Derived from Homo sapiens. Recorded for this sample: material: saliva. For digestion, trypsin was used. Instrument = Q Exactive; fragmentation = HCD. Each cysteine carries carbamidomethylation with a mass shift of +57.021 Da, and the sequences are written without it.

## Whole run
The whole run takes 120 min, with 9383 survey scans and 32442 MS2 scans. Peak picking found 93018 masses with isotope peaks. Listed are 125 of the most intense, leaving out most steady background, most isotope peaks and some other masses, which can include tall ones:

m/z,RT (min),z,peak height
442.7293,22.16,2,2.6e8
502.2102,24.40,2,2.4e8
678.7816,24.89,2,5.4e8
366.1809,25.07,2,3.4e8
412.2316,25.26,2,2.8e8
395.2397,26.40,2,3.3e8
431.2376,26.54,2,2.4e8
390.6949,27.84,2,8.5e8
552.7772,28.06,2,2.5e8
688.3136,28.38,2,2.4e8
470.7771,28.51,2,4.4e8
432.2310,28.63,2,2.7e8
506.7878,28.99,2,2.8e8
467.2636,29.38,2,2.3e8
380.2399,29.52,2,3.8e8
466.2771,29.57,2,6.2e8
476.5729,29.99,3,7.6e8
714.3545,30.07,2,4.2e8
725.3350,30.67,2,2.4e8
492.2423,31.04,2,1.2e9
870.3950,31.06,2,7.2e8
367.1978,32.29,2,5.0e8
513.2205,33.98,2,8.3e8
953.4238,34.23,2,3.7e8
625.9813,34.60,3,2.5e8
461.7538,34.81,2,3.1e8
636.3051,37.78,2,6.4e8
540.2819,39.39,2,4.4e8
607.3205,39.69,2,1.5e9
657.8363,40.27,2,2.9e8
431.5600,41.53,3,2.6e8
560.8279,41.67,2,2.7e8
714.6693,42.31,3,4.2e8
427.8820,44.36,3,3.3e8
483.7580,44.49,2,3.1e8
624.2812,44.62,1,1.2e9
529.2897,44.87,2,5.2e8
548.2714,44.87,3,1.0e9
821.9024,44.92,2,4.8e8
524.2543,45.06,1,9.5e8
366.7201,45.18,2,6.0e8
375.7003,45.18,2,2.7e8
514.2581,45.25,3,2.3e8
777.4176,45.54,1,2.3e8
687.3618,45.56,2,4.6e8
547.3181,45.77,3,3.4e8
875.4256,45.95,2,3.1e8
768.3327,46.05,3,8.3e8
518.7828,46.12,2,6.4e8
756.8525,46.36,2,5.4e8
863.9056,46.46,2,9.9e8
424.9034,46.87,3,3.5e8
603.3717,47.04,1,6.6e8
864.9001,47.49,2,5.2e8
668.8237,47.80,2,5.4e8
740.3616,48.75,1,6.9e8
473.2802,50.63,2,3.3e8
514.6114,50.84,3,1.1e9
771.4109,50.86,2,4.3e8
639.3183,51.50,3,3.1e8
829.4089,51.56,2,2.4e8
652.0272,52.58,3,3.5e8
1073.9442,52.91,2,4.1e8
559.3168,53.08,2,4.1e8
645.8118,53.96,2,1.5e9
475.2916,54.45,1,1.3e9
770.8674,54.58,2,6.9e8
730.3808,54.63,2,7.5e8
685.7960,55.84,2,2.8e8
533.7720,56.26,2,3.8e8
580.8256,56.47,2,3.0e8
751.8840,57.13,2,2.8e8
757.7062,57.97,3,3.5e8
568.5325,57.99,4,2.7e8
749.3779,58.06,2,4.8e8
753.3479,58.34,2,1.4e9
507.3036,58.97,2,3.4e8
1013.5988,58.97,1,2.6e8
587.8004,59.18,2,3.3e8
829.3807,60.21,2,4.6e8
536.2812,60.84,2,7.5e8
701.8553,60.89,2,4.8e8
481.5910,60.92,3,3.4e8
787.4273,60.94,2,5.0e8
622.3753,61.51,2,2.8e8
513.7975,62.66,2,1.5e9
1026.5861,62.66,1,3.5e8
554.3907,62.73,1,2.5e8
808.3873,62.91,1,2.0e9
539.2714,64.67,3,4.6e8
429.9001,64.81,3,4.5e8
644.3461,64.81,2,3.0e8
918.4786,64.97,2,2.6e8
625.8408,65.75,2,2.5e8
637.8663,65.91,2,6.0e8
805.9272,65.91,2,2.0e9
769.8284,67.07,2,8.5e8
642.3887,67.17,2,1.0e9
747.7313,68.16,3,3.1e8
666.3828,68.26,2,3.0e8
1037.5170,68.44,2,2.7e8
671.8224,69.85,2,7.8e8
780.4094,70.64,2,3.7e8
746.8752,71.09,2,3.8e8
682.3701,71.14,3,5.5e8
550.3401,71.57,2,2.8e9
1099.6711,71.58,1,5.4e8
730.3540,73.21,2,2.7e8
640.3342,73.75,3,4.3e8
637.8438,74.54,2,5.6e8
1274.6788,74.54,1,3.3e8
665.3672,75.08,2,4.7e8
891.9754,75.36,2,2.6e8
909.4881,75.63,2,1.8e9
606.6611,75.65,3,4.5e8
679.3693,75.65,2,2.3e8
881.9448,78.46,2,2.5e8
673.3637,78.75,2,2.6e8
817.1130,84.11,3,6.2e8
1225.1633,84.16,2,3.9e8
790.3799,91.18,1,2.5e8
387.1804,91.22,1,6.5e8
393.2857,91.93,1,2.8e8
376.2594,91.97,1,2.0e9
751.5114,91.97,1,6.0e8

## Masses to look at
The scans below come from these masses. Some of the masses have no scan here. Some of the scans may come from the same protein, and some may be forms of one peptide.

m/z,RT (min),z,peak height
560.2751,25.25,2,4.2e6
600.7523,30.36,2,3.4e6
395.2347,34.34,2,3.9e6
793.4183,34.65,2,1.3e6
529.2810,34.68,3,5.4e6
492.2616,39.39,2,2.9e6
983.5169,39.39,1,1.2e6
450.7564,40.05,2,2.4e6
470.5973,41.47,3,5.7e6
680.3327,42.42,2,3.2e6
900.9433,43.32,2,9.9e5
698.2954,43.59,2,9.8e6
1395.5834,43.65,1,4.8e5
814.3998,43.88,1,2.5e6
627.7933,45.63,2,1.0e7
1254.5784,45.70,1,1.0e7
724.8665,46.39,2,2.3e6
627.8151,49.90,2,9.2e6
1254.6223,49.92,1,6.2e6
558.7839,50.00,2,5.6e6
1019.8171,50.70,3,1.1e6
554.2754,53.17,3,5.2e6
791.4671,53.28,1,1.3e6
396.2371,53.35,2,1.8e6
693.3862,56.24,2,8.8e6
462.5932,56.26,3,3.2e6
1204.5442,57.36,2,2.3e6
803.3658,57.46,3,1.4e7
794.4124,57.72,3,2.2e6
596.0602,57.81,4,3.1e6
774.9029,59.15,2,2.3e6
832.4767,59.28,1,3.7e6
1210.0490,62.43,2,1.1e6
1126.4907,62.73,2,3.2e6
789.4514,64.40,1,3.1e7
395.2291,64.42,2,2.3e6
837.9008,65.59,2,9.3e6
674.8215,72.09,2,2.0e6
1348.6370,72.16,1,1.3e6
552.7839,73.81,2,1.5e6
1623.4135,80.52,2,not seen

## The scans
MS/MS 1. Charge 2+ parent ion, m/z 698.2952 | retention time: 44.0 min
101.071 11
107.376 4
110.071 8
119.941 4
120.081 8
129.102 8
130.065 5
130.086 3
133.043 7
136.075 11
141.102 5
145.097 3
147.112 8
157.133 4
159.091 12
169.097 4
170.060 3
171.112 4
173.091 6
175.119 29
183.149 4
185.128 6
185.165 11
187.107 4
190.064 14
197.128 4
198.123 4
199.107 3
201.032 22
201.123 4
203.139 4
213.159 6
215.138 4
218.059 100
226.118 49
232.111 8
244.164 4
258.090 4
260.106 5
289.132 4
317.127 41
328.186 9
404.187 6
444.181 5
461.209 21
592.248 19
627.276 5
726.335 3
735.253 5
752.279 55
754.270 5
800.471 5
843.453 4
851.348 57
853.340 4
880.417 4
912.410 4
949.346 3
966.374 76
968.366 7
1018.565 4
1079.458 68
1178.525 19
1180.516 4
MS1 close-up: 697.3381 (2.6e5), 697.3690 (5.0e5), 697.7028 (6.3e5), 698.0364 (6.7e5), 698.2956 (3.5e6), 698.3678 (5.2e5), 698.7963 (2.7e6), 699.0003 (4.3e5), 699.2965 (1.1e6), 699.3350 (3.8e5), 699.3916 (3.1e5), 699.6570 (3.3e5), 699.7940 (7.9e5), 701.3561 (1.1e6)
Best candidate: GCVLDVCMGGGDR
Confidence in the match: very strong
Other possibilities: none in contention
Peak identities: 175.119 -> y1, 404.187 -> y4, 461.209 -> y5, 592.248 -> y6, 752.279 -> y7, 851.348 -> y8, 966.374 -> y9, 1079.458 -> y10, 1178.525 -> y11, 218.059 -> b2, 317.127 -> b3, 444.181 -> y5-NH3, 735.253 -> y7-NH3, 949.346 -> y9-NH3, 190.064 -> a2, 289.132 -> a3, 185.165 -> int(VL-CO), 213.159 -> int(VL), 232.111 -> int(CV-CO), 260.106 -> int(CV), 328.186 -> int(VLD), 133.043 -> imm. C(cam)

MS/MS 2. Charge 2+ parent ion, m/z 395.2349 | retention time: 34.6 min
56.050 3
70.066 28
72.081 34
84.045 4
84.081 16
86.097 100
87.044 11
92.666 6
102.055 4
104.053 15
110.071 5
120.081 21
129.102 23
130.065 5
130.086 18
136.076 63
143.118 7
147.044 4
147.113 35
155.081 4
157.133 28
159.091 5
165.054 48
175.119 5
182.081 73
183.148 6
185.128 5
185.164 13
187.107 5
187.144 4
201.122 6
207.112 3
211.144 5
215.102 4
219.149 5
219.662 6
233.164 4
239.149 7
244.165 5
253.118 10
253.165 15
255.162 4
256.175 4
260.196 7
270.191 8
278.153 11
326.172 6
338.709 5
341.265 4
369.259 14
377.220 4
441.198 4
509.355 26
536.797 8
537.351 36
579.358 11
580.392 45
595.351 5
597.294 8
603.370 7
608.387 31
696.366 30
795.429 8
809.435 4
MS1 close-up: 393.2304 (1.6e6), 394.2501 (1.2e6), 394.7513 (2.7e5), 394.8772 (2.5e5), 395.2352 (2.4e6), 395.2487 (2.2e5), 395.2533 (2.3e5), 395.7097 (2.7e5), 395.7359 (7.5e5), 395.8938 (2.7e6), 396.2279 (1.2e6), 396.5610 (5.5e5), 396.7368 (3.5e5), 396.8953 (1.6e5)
Best candidate: LRVPAAY
Confidence in the match: moderate
Other possibilities: none in contention
Peak identities: 182.081 -> y1, 253.118 -> y2, 270.191 -> b2, 369.259 -> b3, 537.351 -> b5, 608.387 -> b6, 253.165 -> b2-NH3, 341.265 -> a3, 509.355 -> a5, 580.392 -> a6, 256.175 -> int(RV), 70.066 -> imm. P, 72.081 -> imm. V, 86.097 -> imm. L/I, 136.076 -> imm. Y

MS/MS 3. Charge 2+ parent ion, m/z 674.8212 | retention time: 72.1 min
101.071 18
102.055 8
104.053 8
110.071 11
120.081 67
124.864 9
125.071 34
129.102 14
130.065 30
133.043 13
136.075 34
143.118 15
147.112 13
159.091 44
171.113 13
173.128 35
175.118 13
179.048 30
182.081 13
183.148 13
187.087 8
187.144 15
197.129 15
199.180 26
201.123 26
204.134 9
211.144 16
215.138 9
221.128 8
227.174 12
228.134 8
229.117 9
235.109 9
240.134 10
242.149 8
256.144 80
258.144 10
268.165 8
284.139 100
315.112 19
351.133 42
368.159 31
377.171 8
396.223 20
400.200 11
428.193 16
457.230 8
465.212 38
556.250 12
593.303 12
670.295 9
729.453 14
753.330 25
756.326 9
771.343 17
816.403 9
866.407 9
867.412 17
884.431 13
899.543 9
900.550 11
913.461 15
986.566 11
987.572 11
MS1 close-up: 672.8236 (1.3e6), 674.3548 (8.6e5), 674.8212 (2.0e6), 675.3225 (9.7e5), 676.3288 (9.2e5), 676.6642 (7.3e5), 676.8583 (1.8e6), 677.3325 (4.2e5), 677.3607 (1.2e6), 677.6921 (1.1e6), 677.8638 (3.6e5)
Best candidate: CPGLQNTIPWY
Confidence in the match: very strong
Other possibilities: none in contention
Peak identities: 182.081 -> y1, 368.159 -> y2, 465.212 -> y3, 315.112 -> b3, 428.193 -> b4, 556.250 -> b5, 670.295 -> b6, 771.343 -> b7, 884.431 -> b8, 753.330 -> b7-H2O, 866.407 -> b8-H2O, 133.043 -> a1, 400.200 -> a4, 268.165 -> int(PGL), 396.223 -> int(PGLQ), 101.071 -> imm. Q, 136.075 -> imm. Y, 159.091 -> imm. W

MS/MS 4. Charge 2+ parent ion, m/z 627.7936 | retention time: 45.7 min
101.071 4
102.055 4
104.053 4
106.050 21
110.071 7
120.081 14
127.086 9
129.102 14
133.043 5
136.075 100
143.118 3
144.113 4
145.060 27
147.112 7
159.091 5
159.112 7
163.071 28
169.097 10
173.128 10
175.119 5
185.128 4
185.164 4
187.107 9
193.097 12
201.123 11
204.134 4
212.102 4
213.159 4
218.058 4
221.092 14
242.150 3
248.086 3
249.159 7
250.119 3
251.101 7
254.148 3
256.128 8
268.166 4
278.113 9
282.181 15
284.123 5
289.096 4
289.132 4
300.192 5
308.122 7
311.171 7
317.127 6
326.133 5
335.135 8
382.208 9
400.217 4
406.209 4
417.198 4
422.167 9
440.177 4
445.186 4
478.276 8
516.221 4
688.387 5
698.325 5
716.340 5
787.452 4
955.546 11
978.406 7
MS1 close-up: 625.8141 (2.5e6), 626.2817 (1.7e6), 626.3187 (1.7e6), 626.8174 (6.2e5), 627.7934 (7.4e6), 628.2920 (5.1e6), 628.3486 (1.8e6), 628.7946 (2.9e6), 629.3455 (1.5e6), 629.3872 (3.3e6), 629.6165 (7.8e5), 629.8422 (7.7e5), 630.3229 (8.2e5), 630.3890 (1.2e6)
Best candidate: VSLAGACGVGGYGS
Confidence in the match: very strong
Other possibilities: none in contention
Peak identities: 106.050 -> y1, 163.071 -> y2, 326.133 -> y3, 440.177 -> y5, 187.107 -> b2, 300.192 -> b3, 716.340 -> b8, 145.060 -> y2-H2O, 308.122 -> y3-H2O, 422.167 -> y5-H2O, 169.097 -> b2-H2O, 282.181 -> b3-H2O, 698.325 -> b8-H2O, 159.112 -> a2, 173.128 -> int(SL-CO), 185.128 -> int(LA), 193.097 -> int(GY-CO), 201.123 -> int(SL), 218.058 -> int(CG), 221.092 -> int(GY), 242.150 -> int(LAG), 278.113 -> int(GGY), 289.096 -> int(GAC), 317.127 -> int(CGV), 335.135 -> int(GGYG), 133.043 -> imm. C(cam), 136.075 -> imm. Y

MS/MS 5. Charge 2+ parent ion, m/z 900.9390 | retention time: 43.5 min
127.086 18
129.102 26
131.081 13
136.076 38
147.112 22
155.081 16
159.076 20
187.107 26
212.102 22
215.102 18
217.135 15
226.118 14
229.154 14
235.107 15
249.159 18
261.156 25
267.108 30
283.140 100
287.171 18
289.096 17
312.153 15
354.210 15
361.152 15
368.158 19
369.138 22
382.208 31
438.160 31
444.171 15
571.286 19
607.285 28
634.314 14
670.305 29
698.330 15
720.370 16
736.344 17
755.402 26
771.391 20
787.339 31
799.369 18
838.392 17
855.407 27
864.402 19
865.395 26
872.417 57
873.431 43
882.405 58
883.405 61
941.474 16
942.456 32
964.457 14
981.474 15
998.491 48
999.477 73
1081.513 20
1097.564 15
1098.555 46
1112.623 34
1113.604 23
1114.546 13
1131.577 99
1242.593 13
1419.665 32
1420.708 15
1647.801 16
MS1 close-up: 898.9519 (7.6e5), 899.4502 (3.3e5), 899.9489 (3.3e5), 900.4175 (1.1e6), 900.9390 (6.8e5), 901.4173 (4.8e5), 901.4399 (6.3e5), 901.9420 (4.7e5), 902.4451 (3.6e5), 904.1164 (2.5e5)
Best candidate: PGQVCQPSGGILSCVNK
Confidence in the match: very strong
Other possibilities: none in contention
Peak identities: 147.112 -> y1, 261.156 -> y2, 607.285 -> y5, 720.370 -> y6, 1131.577 -> y11, 1419.665 -> y13, 155.081 -> b2, 283.140 -> b3, 382.208 -> b4, 670.305 -> b6, 1081.513 -> b11, 129.102 -> y1-H2O, 1114.546 -> y11-NH3, 1242.593 -> y12-NH3, 127.086 -> a2, 354.210 -> a4, 361.152 -> int(LSC)

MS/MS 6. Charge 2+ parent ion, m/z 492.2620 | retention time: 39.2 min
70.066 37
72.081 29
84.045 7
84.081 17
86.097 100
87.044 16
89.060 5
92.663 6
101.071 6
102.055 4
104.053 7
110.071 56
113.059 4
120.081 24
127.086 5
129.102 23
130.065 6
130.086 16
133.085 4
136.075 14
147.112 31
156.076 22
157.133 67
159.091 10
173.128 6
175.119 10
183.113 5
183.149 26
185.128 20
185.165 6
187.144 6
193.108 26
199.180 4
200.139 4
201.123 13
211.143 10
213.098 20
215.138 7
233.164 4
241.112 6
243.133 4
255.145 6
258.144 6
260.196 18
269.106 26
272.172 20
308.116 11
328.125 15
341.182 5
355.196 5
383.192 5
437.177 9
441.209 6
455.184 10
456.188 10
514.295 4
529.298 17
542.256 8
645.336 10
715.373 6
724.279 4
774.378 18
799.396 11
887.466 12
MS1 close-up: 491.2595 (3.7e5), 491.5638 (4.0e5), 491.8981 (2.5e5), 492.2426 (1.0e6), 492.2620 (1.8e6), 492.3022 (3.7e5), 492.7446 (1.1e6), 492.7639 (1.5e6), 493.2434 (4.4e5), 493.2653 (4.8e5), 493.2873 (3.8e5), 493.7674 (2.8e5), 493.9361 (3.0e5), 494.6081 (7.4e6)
Best candidate: AISGLTIDGH
Confidence in the match: strong
Other possibilities: none in contention
Peak identities: 156.076 -> y1, 213.098 -> y2, 328.125 -> y3, 441.209 -> y4, 542.256 -> y5, 799.396 -> y8, 185.128 -> b2, 157.133 -> a2, 258.144 -> int(ISG), 86.097 -> imm. L/I, 110.071 -> imm. H

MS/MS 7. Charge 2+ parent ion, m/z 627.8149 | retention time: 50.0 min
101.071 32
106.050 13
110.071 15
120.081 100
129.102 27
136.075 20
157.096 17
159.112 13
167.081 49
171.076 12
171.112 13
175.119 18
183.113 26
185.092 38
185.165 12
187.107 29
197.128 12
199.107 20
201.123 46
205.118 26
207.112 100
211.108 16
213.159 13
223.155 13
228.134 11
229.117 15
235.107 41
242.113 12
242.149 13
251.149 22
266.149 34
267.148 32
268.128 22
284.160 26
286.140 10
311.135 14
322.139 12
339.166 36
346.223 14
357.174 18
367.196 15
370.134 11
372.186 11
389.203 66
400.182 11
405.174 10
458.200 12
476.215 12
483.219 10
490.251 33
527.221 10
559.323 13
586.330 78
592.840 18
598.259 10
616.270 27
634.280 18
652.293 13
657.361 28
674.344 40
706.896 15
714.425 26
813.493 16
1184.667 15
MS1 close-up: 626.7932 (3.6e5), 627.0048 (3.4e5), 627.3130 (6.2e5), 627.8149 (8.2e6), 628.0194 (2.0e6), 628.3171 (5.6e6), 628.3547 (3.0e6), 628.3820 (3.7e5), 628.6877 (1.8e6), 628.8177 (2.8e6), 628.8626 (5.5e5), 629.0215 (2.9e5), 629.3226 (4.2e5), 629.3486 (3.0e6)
Best candidate: SFSTASAITPSVS
Confidence in the match: very strong
Other possibilities: none in contention
Peak identities: 106.050 -> y1, 205.118 -> y2, 389.203 -> y4, 490.251 -> y5, 235.107 -> b2, 322.139 -> b3, 652.293 -> b7, 187.107 -> y2-H2O, 405.174 -> b4-H2O, 476.215 -> b5-H2O, 634.280 -> b7-H2O, 207.112 -> a2, 266.149 -> int(PSV-H2O), 268.128 -> int(TPS-H2O), 284.160 -> int(PSV), 286.140 -> int(TPS), 120.081 -> imm. F

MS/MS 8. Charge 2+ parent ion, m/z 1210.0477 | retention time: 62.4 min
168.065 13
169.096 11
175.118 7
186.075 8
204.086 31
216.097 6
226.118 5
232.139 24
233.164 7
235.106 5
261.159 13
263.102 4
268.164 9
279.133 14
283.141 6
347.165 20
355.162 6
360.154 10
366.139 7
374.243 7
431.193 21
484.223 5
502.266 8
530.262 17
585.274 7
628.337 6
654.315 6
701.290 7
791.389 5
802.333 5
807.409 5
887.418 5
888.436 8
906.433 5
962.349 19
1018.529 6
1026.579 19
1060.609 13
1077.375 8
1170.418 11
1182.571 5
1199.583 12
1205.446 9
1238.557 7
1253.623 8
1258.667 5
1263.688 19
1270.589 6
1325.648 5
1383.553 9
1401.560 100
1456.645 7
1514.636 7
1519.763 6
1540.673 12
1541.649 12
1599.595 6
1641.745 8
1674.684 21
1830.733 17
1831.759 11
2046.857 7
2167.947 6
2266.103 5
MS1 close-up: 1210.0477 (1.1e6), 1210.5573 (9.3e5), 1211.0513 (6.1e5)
Best candidate: FLLSQGVCIPVQDCGCTHN[Deamidated]GR
Confidence in the match: very strong
Other possibilities: none in contention
Peak identities: 175.118 -> y1, 232.139 -> y2, 347.165 -> y3, 484.223 -> y4, 585.274 -> y5, 802.333 -> y7, 962.349 -> y8, 1077.375 -> y9, 1205.446 -> y10, 1401.560 -> y12, 701.290 -> y12(2+), 1514.636 -> y13, 1674.684 -> y14, 1830.733 -> y16, 261.159 -> b2, 374.243 -> b3, 1018.529 -> b9, 1383.553 -> y12-H2O, 628.337 -> b6-H2O, 888.436 -> b8-NH3, 233.164 -> a2, 216.097 -> int(SQ)

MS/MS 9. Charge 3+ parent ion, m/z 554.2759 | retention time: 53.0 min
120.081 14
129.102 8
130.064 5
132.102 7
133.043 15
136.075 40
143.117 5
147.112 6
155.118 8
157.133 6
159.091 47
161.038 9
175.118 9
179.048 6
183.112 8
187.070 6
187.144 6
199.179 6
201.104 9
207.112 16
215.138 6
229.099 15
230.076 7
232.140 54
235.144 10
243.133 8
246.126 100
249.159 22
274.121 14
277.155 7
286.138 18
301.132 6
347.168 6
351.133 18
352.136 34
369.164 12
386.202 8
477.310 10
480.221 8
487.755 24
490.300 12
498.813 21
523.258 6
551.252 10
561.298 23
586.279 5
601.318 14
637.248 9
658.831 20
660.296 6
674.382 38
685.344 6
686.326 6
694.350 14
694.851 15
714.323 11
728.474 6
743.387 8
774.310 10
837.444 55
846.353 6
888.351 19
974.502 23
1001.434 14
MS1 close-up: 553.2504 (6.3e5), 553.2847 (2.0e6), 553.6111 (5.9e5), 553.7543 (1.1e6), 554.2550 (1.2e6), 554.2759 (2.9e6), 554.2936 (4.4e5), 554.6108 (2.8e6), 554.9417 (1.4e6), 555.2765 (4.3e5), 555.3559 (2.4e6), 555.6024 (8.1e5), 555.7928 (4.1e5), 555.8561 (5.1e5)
Best candidate: CLAN[Deamidated]GGIHYITLDGR
Confidence in the match: very strong
Other possibilities: none in contention
Peak identities: 175.118 -> y1, 232.140 -> y2, 347.168 -> y3, 561.298 -> y5, 674.382 -> y6, 837.444 -> y7, 974.502 -> y8, 487.755 -> y8(2+), 601.318 -> y11(2+), 658.831 -> y12(2+), 694.350 -> y13(2+), 274.121 -> b2, 685.344 -> y13-H2O(2+), 133.043 -> a1, 246.126 -> a2, 187.070 -> int(AN[Deamidated]), 187.144 -> int(IT-CO), 215.138 -> int(IT), 230.076 -> int(N[Deamidated]GG), 249.159 -> int(YI-CO), 277.155 -> int(YI), 286.138 -> int(LDG), 136.075 -> imm. Y, 694.851 -> y13(2+) iso1

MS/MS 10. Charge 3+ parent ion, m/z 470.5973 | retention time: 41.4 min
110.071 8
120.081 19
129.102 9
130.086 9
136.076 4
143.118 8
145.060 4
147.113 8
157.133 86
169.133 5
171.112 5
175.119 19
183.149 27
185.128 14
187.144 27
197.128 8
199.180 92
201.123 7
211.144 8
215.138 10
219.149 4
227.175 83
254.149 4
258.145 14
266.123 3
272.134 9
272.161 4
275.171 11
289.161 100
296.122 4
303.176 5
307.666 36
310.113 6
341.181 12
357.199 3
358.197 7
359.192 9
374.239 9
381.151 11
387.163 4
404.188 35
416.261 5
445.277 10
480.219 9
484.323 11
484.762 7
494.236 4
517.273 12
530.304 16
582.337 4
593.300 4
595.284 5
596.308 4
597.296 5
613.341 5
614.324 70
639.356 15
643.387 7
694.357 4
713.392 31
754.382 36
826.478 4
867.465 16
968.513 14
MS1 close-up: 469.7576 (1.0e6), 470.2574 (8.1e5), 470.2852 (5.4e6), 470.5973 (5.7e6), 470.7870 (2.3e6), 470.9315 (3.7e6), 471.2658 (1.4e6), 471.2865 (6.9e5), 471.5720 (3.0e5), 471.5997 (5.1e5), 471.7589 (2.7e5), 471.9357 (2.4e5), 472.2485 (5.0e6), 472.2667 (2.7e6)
Against scan 6, the neutral mass is about 426.26 Da heavier. The peaks in common include that scan's b2. Moved by the same mass: that scan's y1 to 582.337 (y6 here), y2 to 639.356 (y7 here), y3 to 754.382 (y8 here), y4 to 867.465 (y9 here), y5 to 968.513 (y10 here).
Best candidate: AISGLTIDGHAVGAK
Confidence in the match: very strong
Other possibilities: none in contention
Peak identities: 147.113 -> y1, 275.171 -> y3, 374.239 -> y4, 445.277 -> y5, 582.337 -> y6, 639.356 -> y7, 754.382 -> y8, 867.465 -> y9, 968.513 -> y10, 484.762 -> y10(2+), 185.128 -> b2, 272.161 -> b3, 129.102 -> y1-H2O, 130.086 -> y1-NH3, 201.123 -> y2-NH3, 258.145 -> y3-NH3, 254.149 -> b3-H2O, 157.133 -> a2, 266.123 -> int(GHA), 310.113 -> int(DGH), 359.192 -> int(SGLT), 381.151 -> int(DGHA), 110.071 -> imm. H

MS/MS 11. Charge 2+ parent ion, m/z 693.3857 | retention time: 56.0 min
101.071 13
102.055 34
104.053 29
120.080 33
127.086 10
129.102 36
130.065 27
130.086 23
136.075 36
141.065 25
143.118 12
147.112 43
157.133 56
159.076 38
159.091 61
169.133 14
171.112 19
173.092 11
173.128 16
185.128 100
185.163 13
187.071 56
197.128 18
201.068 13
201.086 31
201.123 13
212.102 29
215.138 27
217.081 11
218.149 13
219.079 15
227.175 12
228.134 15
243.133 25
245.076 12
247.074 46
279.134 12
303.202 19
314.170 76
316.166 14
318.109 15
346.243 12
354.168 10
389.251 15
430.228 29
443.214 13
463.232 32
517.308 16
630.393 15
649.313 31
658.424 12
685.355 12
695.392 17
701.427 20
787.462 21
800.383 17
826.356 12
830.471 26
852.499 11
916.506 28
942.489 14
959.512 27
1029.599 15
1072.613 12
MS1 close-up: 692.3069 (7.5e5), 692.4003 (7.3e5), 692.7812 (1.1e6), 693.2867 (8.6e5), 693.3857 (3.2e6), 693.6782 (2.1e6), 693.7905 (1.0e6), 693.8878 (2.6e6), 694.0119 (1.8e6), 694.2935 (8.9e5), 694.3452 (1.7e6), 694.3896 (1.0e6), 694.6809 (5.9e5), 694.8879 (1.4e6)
Best candidate: LAELEEALQK[Carbamyl]AK
Confidence in the match: strong
Other possibilities: none in contention
Peak identities: 147.112 -> y1, 218.149 -> y2, 389.251 -> y3, 517.308 -> y4, 630.393 -> y5, 701.427 -> y6, 830.471 -> y7, 959.512 -> y8, 185.128 -> b2, 314.170 -> b3, 129.102 -> y1-H2O, 130.086 -> y1-NH3, 201.123 -> y2-NH3, 942.489 -> y8-NH3, 157.133 -> a2, 443.214 -> int(AELE), 101.071 -> imm. Q, 102.055 -> imm. E

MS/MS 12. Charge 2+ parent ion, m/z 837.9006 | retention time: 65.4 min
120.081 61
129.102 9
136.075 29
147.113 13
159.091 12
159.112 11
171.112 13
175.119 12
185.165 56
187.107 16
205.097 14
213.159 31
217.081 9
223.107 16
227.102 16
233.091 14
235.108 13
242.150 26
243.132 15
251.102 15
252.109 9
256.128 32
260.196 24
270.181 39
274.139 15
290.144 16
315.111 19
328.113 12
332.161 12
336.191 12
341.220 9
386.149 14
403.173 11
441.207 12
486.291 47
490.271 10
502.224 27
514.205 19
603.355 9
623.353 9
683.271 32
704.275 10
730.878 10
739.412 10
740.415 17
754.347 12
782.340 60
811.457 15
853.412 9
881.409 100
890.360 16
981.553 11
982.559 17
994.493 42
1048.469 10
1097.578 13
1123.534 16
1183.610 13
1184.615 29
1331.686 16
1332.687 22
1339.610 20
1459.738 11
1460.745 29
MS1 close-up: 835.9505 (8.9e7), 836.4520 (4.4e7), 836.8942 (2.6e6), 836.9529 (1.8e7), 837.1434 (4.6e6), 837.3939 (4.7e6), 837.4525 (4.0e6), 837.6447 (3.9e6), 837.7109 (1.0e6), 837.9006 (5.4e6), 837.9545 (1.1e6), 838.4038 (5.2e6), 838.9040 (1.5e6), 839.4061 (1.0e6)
Best candidate: ASQHGSDVVIETDFGL
Confidence in the match: strong
Other possibilities: none in contention
Peak identities: 336.191 -> y3, 683.271 -> b7, 782.340 -> b8, 881.409 -> b9, 441.207 -> b9(2+), 994.493 -> b10, 1123.534 -> b11, 1339.610 -> b13, 171.112 -> y2-H2O, 754.347 -> a8, 853.412 -> a9, 120.081 -> imm. F

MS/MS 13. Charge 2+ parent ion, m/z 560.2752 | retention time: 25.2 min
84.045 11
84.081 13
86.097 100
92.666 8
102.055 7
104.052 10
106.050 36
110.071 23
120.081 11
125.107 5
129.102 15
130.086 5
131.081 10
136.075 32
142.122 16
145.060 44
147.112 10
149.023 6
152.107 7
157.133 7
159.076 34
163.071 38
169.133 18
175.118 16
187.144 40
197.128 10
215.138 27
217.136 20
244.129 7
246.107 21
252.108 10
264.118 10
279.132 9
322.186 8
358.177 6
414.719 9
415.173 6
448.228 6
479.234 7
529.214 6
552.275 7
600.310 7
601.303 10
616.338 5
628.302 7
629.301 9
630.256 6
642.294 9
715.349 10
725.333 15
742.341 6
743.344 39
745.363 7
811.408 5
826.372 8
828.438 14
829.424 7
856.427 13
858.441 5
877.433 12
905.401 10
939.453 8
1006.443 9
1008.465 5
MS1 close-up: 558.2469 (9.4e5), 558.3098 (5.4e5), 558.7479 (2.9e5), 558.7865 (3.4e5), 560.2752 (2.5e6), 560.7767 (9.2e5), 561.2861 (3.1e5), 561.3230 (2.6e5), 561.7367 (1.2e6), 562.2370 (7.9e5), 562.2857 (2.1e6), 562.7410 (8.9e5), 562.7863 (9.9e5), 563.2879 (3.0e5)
Best candidate: LTYNHGGITGS
Confidence in the match: very strong
Other possibilities: none in contention
Peak identities: 106.050 -> y1, 163.071 -> y2, 264.118 -> y3, 628.302 -> y7, 742.341 -> y8, 905.401 -> y9, 215.138 -> b2, 629.301 -> b5, 743.344 -> b7, 856.427 -> b8, 145.060 -> y2-H2O, 246.107 -> y3-H2O, 197.128 -> b2-H2O, 725.333 -> b7-H2O, 187.144 -> a2, 601.303 -> a5, 715.349 -> a7, 828.438 -> a8, 131.081 -> int(TG-CO), 159.076 -> int(TG), 252.108 -> int(NH), 415.173 -> int(YNH), 86.097 -> imm. L/I, 110.071 -> imm. H, 136.075 -> imm. Y

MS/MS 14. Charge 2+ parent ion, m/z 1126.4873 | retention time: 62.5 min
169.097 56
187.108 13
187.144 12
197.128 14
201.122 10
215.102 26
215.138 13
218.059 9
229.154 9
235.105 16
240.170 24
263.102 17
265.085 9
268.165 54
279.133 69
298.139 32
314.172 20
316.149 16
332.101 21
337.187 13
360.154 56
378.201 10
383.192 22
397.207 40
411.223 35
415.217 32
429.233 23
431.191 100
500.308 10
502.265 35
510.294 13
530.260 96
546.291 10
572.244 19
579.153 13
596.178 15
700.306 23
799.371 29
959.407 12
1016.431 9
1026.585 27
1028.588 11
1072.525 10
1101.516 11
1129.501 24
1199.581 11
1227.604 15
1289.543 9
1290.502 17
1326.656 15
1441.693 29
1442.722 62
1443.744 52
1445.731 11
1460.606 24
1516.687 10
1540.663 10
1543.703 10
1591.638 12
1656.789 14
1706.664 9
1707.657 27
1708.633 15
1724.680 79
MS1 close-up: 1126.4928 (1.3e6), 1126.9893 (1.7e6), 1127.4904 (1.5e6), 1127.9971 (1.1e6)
Best candidate: VDVTLPSSYHGAVCGLCGNMD
Confidence in the match: very strong
Other possibilities: none in contention
Peak identities: 265.085 -> y2, 596.178 -> y5, 1290.502 -> y12, 1724.680 -> y16, 215.102 -> b2, 314.172 -> b3, 415.217 -> b4, 1227.604 -> b12, 1326.656 -> b13, 1543.703 -> b15, 1656.789 -> b16, 579.153 -> y5-NH3, 1706.664 -> y16-H2O, 1707.657 -> y16-NH3, 397.207 -> b4-H2O, 510.294 -> b5-H2O, 187.108 -> a2, 298.139 -> int(DVT-H2O), 316.149 -> int(DVT), 332.101 -> int(CGN), 429.233 -> int(DVTL), 572.244 -> int(PSSYH)

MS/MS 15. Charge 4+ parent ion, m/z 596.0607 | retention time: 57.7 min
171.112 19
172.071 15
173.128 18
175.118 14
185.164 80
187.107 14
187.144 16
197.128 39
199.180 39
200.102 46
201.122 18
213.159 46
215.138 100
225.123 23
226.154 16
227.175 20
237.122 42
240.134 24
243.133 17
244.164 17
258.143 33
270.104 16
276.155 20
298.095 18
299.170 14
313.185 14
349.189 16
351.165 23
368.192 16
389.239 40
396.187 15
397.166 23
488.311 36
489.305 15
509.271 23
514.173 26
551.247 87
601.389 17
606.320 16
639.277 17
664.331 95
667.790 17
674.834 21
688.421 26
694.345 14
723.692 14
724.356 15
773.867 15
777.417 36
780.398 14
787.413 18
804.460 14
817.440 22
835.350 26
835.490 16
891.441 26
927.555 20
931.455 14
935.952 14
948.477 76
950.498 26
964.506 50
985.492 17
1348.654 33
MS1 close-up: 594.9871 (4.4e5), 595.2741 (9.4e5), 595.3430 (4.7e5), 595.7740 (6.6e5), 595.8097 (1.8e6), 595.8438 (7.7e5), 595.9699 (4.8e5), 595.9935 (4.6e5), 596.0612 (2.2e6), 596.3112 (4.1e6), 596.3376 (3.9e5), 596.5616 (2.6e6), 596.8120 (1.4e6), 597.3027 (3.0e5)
Best candidate: VLAQVCHPKPGDEDFSIVLEK
Confidence in the match: very strong
Other possibilities: none in contention
Peak identities: 276.155 -> y2, 389.239 -> y3, 488.311 -> y4, 601.389 -> y5, 688.421 -> y6, 835.490 -> y7, 1348.654 -> y12, 674.834 -> y12(2+), 787.413 -> y14(2+), 935.952 -> y16(2+), 985.492 -> y17(2+), 723.692 -> y19(3+), 213.159 -> b2, 773.867 -> b14(2+), 258.143 -> y2-H2O, 185.164 -> a2, 299.170 -> int(AQV), 313.185 -> int(LAQ), 397.166 -> int(VCH), 514.173 -> int(PGDED)

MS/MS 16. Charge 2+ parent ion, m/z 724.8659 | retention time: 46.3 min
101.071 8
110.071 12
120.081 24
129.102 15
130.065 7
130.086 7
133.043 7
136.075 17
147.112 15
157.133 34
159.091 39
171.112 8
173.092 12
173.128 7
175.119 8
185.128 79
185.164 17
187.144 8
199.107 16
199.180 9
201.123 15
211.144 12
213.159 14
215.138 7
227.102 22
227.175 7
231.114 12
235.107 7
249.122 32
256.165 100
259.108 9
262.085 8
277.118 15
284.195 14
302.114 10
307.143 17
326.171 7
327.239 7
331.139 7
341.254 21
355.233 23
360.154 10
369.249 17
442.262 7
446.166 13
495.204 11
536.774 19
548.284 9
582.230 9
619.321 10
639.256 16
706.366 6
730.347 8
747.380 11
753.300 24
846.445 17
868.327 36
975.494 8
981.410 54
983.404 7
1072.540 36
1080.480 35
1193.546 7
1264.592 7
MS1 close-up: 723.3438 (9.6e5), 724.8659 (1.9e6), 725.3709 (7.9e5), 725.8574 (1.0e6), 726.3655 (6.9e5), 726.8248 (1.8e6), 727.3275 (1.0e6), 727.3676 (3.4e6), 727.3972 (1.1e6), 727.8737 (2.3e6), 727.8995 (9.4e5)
Best candidate: IAALVIDNGSGMCK
Confidence in the match: very strong
Other possibilities: none in contention
Peak identities: 147.112 -> y1, 307.143 -> y2, 495.204 -> y4, 582.230 -> y5, 639.256 -> y6, 753.300 -> y7, 868.327 -> y8, 981.410 -> y9, 1080.480 -> y10, 1264.592 -> y12, 185.128 -> b2, 256.165 -> b3, 369.249 -> b4, 129.102 -> y1-H2O, 130.086 -> y1-NH3, 157.133 -> a2, 341.254 -> a4, 185.164 -> int(LV-CO), 213.159 -> int(LV), 284.195 -> int(ALV), 355.233 -> int(AALV), 133.043 -> imm. C(cam)

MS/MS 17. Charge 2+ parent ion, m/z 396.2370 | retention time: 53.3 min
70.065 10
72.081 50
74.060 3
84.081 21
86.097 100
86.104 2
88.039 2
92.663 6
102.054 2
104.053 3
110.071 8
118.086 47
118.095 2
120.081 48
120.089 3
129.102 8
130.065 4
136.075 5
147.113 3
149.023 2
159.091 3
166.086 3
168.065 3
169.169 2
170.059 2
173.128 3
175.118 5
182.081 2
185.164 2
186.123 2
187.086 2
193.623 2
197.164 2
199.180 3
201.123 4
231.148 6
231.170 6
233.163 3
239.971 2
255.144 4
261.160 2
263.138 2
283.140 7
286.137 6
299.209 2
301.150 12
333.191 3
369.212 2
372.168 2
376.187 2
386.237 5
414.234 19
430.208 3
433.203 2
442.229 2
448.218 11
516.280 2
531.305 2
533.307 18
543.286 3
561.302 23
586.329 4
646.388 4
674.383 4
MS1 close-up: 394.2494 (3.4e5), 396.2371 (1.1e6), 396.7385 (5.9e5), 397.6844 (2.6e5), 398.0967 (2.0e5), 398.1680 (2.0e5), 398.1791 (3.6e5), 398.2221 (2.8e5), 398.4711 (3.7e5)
Best candidate: KGDIFLV
Confidence in the match: strong
Other possibilities: none in contention
Peak identities: 118.086 -> y1, 231.170 -> y2, 186.123 -> b2, 301.150 -> b3, 414.234 -> b4, 561.302 -> b5, 674.383 -> b6, 283.140 -> b3-H2O, 543.286 -> b5-H2O, 386.237 -> a4, 533.307 -> a5, 646.388 -> a6, 233.163 -> int(IF-CO), 261.160 -> int(IF), 286.137 -> int(GDI), 376.187 -> int(DIF), 72.081 -> imm. V, 84.081 -> imm. K-NH3, 86.097 -> imm. L/I, 88.039 -> imm. D, 120.081 -> imm. F

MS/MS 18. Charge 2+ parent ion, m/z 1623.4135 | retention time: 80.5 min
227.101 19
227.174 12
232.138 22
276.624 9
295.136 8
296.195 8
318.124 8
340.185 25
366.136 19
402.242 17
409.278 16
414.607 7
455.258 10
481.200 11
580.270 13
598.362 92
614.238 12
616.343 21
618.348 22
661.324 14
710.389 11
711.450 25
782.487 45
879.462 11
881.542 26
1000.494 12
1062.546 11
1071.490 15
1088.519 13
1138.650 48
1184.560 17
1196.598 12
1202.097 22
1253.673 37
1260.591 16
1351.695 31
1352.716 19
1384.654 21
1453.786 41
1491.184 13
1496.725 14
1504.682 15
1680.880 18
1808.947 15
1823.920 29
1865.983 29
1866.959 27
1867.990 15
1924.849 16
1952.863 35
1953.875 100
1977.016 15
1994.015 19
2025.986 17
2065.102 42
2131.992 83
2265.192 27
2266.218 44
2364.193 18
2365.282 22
Best candidate: LLVTVAGQVVSLAQGQQVTVDGEAVALPVAVGR at M+1
Confidence in the match: moderate
Other possibilities: LLVTVAGQ[Deamidated]VVSLAQGQQVTVDGEAVALPVAVGR, very weak
Peak identities, assuming the first: 232.138 -> y2, 402.242 -> y4, 598.362 -> y6, 711.450 -> y7, 1138.650 -> y12, 1253.673 -> y13, 1453.786 -> y15, 1808.947 -> y18, 1865.983 -> y19, 1994.015 -> y20, 2065.102 -> y21, 2265.192 -> y23, 227.174 -> b2, 881.542 -> b9, 1977.016 -> y20-NH3, 1351.695 -> y28-NH3(2+), 409.278 -> b4-H2O

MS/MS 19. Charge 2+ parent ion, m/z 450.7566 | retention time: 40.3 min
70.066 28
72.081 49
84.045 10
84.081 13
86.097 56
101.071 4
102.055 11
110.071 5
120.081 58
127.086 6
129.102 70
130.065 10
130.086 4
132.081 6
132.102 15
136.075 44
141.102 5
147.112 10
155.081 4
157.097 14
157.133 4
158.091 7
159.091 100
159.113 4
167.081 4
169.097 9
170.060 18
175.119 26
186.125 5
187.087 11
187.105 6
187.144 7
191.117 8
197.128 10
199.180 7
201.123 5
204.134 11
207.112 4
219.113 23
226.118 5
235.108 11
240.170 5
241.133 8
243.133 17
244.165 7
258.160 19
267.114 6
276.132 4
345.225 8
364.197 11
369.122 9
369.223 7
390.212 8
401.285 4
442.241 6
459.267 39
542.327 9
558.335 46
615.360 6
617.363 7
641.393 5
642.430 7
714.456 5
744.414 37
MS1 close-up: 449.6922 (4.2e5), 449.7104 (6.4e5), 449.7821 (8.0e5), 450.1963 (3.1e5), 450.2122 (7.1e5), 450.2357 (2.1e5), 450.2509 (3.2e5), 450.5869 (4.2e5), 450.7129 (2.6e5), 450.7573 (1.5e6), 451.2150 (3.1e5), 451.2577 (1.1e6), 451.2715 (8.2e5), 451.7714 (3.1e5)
Best candidate: GVWVNGLR
Confidence in the match: very strong
Other possibilities: none in contention
Peak identities: 175.119 -> y1, 345.225 -> y3, 459.267 -> y4, 558.335 -> y5, 744.414 -> y6, 157.097 -> b2, 442.241 -> b4, 158.091 -> y1-NH3, 364.197 -> y6-NH3(2+), 129.102 -> a2, 72.081 -> imm. V, 86.097 -> imm. L/I, 159.091 -> imm. W

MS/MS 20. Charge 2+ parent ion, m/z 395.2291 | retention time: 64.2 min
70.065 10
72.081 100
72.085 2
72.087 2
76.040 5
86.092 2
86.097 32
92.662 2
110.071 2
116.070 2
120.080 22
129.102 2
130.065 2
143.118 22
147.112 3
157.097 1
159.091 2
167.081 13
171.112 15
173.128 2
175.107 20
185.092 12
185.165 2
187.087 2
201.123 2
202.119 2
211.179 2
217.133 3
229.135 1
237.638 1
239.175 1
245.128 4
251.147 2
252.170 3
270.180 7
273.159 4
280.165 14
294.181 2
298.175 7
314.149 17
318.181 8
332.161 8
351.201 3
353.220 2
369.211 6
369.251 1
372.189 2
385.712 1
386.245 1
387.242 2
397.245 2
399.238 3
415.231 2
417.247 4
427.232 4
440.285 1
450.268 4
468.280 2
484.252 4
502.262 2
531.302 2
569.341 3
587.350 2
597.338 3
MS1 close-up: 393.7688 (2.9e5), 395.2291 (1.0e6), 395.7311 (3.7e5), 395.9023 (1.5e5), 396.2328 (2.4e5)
Best candidate: AVFPSIVG
Confidence in the match: very strong
Other possibilities: none in contention
Peak identities: 76.040 -> y1, 175.107 -> y2, 171.112 -> b2, 318.181 -> b3, 415.231 -> b4, 502.262 -> b5, 157.097 -> y2-H2O, 270.180 -> y3-H2O, 484.252 -> b5-H2O, 597.338 -> b6-H2O, 143.118 -> a2, 167.081 -> int(PS-H2O), 173.128 -> int(SI-CO), 185.092 -> int(PS), 201.123 -> int(SI), 217.133 -> int(FP-CO), 245.128 -> int(FP), 280.165 -> int(PSI-H2O), 298.175 -> int(PSI), 314.149 -> int(FPS-H2O), 332.161 -> int(FPS), 397.245 -> int(PSIV), 70.065 -> imm. P, 72.081 -> imm. V, 86.097 -> imm. L/I, 120.080 -> imm. F

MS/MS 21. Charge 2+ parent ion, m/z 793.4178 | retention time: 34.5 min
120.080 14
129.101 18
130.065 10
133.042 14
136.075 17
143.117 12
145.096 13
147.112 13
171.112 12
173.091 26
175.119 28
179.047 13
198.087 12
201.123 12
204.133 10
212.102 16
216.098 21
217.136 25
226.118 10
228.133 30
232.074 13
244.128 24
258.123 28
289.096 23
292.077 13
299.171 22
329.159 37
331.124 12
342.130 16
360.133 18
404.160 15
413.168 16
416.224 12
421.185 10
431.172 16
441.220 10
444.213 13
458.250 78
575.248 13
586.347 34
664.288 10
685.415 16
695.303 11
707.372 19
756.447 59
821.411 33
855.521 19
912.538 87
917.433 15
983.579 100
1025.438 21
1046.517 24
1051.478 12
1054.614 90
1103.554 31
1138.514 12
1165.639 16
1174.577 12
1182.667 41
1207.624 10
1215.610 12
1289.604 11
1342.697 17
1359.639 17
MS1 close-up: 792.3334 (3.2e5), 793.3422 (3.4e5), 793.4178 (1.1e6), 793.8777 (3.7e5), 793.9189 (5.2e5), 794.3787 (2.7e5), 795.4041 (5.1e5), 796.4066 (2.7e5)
Best candidate: TAACQAAGVAVKPWR
Confidence in the match: very strong
Other possibilities: none in contention
Peak identities: 175.119 -> y1, 458.250 -> y3, 586.347 -> y4, 685.415 -> y5, 756.447 -> y6, 855.521 -> y7, 912.538 -> y8, 983.579 -> y9, 1054.614 -> y10, 1182.667 -> y11, 1342.697 -> y12, 707.372 -> y13(2+), 173.091 -> b2, 244.128 -> b3, 404.160 -> b4, 441.220 -> y3-NH3, 1165.639 -> y11-NH3, 226.118 -> b3-H2O, 1207.624 -> b13-H2O, 145.096 -> a2, 143.117 -> int(VA-CO), 171.112 -> int(VA), 228.133 -> int(AGV), 232.074 -> int(AC), 289.096 -> int(CQ), 299.171 -> int(AAGV), 360.133 -> int(ACQ), 431.172 -> int(AACQ), 133.042 -> imm. C(cam)

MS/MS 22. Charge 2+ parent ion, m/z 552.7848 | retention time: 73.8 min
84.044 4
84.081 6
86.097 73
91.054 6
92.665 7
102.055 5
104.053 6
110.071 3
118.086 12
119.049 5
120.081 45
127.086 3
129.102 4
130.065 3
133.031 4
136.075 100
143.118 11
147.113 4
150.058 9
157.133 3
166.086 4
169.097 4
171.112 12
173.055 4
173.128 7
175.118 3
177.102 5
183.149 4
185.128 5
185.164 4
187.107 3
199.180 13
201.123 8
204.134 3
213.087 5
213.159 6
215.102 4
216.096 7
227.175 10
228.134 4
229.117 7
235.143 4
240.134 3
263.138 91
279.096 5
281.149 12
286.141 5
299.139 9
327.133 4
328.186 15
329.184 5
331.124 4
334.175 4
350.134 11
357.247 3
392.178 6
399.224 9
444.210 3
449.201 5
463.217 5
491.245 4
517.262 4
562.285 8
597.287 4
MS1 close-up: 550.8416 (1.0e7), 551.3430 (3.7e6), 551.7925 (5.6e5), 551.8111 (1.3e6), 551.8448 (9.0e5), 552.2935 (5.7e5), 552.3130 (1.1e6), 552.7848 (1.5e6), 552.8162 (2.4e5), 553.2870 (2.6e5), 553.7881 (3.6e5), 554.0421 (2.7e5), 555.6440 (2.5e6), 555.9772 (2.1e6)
Best candidate: VAYDLVYYV
Confidence in the match: strong
Other possibilities: none in contention
Peak identities: 118.086 -> y1, 281.149 -> y2, 444.210 -> y3, 171.112 -> b2, 334.175 -> b3, 449.201 -> b4, 562.285 -> b5, 263.138 -> y2-H2O, 143.118 -> a2, 328.186 -> int(DLV), 350.134 -> int(AYD), 392.178 -> int(YDL), 463.217 -> int(AYDL), 491.245 -> int(YDLV), 86.097 -> imm. L/I, 136.075 -> imm. Y

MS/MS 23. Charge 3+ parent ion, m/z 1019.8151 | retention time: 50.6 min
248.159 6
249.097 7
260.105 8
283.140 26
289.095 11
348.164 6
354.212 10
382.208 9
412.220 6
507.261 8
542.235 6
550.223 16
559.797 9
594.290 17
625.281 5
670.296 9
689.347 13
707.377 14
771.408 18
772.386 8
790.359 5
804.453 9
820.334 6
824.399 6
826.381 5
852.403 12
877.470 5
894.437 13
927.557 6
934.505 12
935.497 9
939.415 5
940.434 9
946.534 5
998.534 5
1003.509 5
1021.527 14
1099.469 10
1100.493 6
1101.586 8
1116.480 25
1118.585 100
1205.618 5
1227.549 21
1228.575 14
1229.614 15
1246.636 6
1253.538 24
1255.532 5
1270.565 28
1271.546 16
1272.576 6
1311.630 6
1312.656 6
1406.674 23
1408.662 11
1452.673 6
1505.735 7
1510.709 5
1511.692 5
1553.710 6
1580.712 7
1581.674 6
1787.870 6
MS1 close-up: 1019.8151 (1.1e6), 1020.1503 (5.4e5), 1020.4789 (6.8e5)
Best candidate: VVVCQEHSCK[Carbamyl]PGQVCQPSGGILSCVTK
Confidence in the match: strong
Other possibilities: none in contention
Peak identities: 248.159 -> y2, 507.261 -> y4, 594.290 -> y5, 707.377 -> y6, 877.470 -> y8, 934.505 -> y9, 1021.527 -> y10, 1118.585 -> y11, 559.797 -> y11(2+), 1246.636 -> y12, 1406.674 -> y13, 1505.735 -> y14, 1787.870 -> y17, 894.437 -> y17(2+), 852.403 -> b7, 1099.469 -> b9, 1270.565 -> b10, 826.381 -> b14(2+), 1003.509 -> y10-H2O, 1229.614 -> y12-NH3, 1227.549 -> y22-H2O(2+), 1253.538 -> b10-NH3, 260.105 -> int(VC), 283.140 -> int(PGQ), 289.095 -> int(CQ), 382.208 -> int(PGQV), 412.220 -> int(PSGGI), 542.235 -> int(PGQVC), 670.296 -> int(PGQVCQ)

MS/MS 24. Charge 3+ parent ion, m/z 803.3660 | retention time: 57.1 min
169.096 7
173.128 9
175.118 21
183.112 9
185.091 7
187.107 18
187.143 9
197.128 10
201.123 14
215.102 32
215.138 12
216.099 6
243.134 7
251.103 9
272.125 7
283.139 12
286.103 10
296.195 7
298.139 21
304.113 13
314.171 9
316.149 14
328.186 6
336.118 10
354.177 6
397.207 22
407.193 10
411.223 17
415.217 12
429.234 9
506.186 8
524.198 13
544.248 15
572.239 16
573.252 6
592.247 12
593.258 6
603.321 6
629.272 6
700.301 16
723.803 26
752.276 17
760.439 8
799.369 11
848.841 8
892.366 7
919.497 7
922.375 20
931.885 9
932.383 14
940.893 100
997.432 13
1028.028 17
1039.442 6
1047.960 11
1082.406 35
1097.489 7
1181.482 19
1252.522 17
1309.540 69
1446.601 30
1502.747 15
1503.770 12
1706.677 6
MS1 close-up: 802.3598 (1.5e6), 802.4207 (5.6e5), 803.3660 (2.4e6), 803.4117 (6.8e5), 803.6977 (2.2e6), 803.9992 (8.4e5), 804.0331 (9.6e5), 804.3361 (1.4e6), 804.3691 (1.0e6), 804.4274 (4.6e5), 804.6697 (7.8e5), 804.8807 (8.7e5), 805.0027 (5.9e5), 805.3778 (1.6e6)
Compared with scan 14, this peptide measures about 156.12 Da heavier. Recurring here: that scan's b2, b3 and b4. Shifted by that mass: that scan's y12 to 1446.601 (y13 here).
Best candidate: VDVTLPSSYHGAVCGLCGNMDR
Confidence in the match: very strong
Other possibilities: none in contention
Peak identities: 175.118 -> y1, 592.247 -> y5, 752.276 -> y6, 922.375 -> y8, 1082.406 -> y9, 1181.482 -> y10, 1252.522 -> y11, 1309.540 -> y12, 1446.601 -> y13, 723.803 -> y13(2+), 848.841 -> y15(2+), 892.366 -> y16(2+), 940.893 -> y17(2+), 997.432 -> y18(2+), 1047.960 -> y19(2+), 1097.489 -> y20(2+), 215.102 -> b2, 314.171 -> b3, 415.217 -> b4, 931.885 -> y17-H2O(2+), 932.383 -> y17-NH3(2+), 1039.442 -> y19-NH3(2+), 397.207 -> b4-H2O, 187.107 -> a2, 173.128 -> int(VT-CO), 183.112 -> int(VT-H2O), 185.091 -> int(PS), 187.143 -> int(TL-CO), 197.128 -> int(TL-H2O), 201.123 -> int(VT), 215.138 -> int(TL), 251.103 -> int(SY), 272.125 -> int(PSS), 298.139 -> int(DVT-H2O), 316.149 -> int(DVT), 429.234 -> int(DVTL)

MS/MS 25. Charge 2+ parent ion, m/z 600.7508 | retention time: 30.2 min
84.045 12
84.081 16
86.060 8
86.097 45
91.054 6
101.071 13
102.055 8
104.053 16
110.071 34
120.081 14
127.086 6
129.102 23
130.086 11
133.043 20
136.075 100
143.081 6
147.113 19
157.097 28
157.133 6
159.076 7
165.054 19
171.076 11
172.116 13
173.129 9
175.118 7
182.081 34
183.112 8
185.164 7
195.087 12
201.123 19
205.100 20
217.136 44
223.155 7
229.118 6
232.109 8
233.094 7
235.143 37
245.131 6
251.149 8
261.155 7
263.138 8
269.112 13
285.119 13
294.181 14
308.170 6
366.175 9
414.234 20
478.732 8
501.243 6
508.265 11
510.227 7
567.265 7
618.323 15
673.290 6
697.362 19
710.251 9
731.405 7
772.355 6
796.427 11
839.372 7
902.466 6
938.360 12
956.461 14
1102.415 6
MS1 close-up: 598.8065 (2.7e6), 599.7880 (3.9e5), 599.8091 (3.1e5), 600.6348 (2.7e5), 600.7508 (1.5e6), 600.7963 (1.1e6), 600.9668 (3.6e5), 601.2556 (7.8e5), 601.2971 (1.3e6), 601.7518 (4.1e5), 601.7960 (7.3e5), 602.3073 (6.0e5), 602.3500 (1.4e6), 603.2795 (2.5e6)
Best candidate: VYDLHGSCSY
Confidence in the match: moderate
Other possibilities: none in contention
Peak identities: 182.081 -> y1, 269.112 -> y2, 710.251 -> y6, 938.360 -> y8, 263.138 -> b2, 772.355 -> b7, 245.131 -> b2-H2O, 235.143 -> a2, 308.170 -> int(LHG), 366.175 -> int(DLH), 86.097 -> imm. L/I, 110.071 -> imm. H, 133.043 -> imm. C(cam), 136.075 -> imm. Y

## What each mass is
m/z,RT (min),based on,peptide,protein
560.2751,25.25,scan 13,LTYNHGGITGS,FCGBP
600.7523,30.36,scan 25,VYDLHGSCSY (uncertain),"FCGBP, if the peptide is right"
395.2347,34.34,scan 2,LRVPAAY (uncertain),"FCGBP, if the peptide is right"
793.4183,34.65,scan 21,TAACQAAGVAVKPWR,FCGBP
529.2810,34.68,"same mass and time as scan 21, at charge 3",TAACQAAGVAVKPWR,FCGBP
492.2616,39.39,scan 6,AISGLTIDGH,FCGBP
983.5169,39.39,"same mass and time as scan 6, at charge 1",AISGLTIDGH,FCGBP
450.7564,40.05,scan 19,GVWVNGLR,FCGBP
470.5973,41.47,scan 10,AISGLTIDGHAVGAK,FCGBP
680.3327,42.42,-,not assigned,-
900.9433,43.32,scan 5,PGQVCQPSGGILSCVNK,FCGBP
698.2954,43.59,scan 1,GCVLDVCMGGGDR,FCGBP
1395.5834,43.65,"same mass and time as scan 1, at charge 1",GCVLDVCMGGGDR,FCGBP
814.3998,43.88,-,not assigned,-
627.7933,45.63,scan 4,VSLAGACGVGGYGS,"KRT5 (or a close relative), a contaminant"
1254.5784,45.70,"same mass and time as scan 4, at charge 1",VSLAGACGVGGYGS,"KRT5 (or a close relative), a contaminant"
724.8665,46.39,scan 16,IAALVIDNGSGMCK,ACTG1
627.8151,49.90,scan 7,SFSTASAITPSVS,"KRT5 (or a close relative), a contaminant"
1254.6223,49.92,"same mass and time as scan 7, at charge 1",SFSTASAITPSVS,"KRT5 (or a close relative), a contaminant"
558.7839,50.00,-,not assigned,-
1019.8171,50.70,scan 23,VVVCQEHSCK[Carbamyl]PGQVCQPSGGILSCVTK,FCGBP
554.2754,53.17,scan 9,CLAN[Deamidated]GGIHYITLDGR,FCGBP
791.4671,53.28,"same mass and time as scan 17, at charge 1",KGDIFLV,VCP (or a close relative)
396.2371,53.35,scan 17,KGDIFLV,VCP (or a close relative)
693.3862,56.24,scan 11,LAELEEALQK[Carbamyl]AK,"KRT5 (or a close relative), a contaminant"
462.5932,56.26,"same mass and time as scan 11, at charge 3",LAELEEALQK[Carbamyl]AK,"KRT5 (or a close relative), a contaminant"
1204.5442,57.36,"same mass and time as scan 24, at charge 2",VDVTLPSSYHGAVCGLCGNMDR,FCGBP
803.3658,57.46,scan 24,VDVTLPSSYHGAVCGLCGNMDR,FCGBP
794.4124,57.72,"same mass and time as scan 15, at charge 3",VLAQVCHPKPGDEDFSIVLEK,FCGBP
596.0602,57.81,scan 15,VLAQVCHPKPGDEDFSIVLEK,FCGBP
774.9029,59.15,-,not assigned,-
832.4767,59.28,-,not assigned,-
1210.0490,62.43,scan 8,FLLSQGVCIPVQDCGCTHN[Deamidated]GR,FCGBP
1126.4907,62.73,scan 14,VDVTLPSSYHGAVCGLCGNMD,FCGBP
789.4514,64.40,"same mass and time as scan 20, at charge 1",AVFPSIVG,ACTG1 (or a close relative)
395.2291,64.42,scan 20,AVFPSIVG,ACTG1 (or a close relative)
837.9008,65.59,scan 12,ASQHGSDVVIETDFGL,FCGBP
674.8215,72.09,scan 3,CPGLQNTIPWY,FCGBP
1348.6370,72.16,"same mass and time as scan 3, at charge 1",CPGLQNTIPWY,FCGBP
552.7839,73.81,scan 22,VAYDLVYYV,FCGBP
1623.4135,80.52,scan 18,LLVTVAGQVVSLAQGQQVTVDGEAVALPVAVGR at M+1 (uncertain),"FCGBP, if the peptide is right"

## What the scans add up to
- Scans 1, 3, 5, 6, 8, 9, 10, 12, 13, 14, 15, 19, 21, 22, 23 and 24: 16 peptides of IgGFc-binding protein (FCGBP, Q9Y6R7). These scans cover residues 276-286, 366-380, 1349-1364, 1366-1374, 1799-1820, 1904-1916, 2827-2843, 4018-4044, 4856-4870, 4881-4901, 5098-5112, 5161-5181, 5265-5275 and 5310-5317 of its 5405 residues. Scans 2, 18 and 25 may belong here too.
- Scans 4, 7 and 11: 3 peptides of Keratin, type II cytoskeletal 5 (KRT5, P13647), a common contaminant. These scans cover residues 16-28, 49-62 and 432-443 of its 590 residues.
- Scans 16 and 20: 2 peptides of Actin, cytoplasmic 2 (ACTG1, P63261). These scans cover residues 5-18 and 29-36 of its 375 residues. 1 of the peptides could also come from a close relative.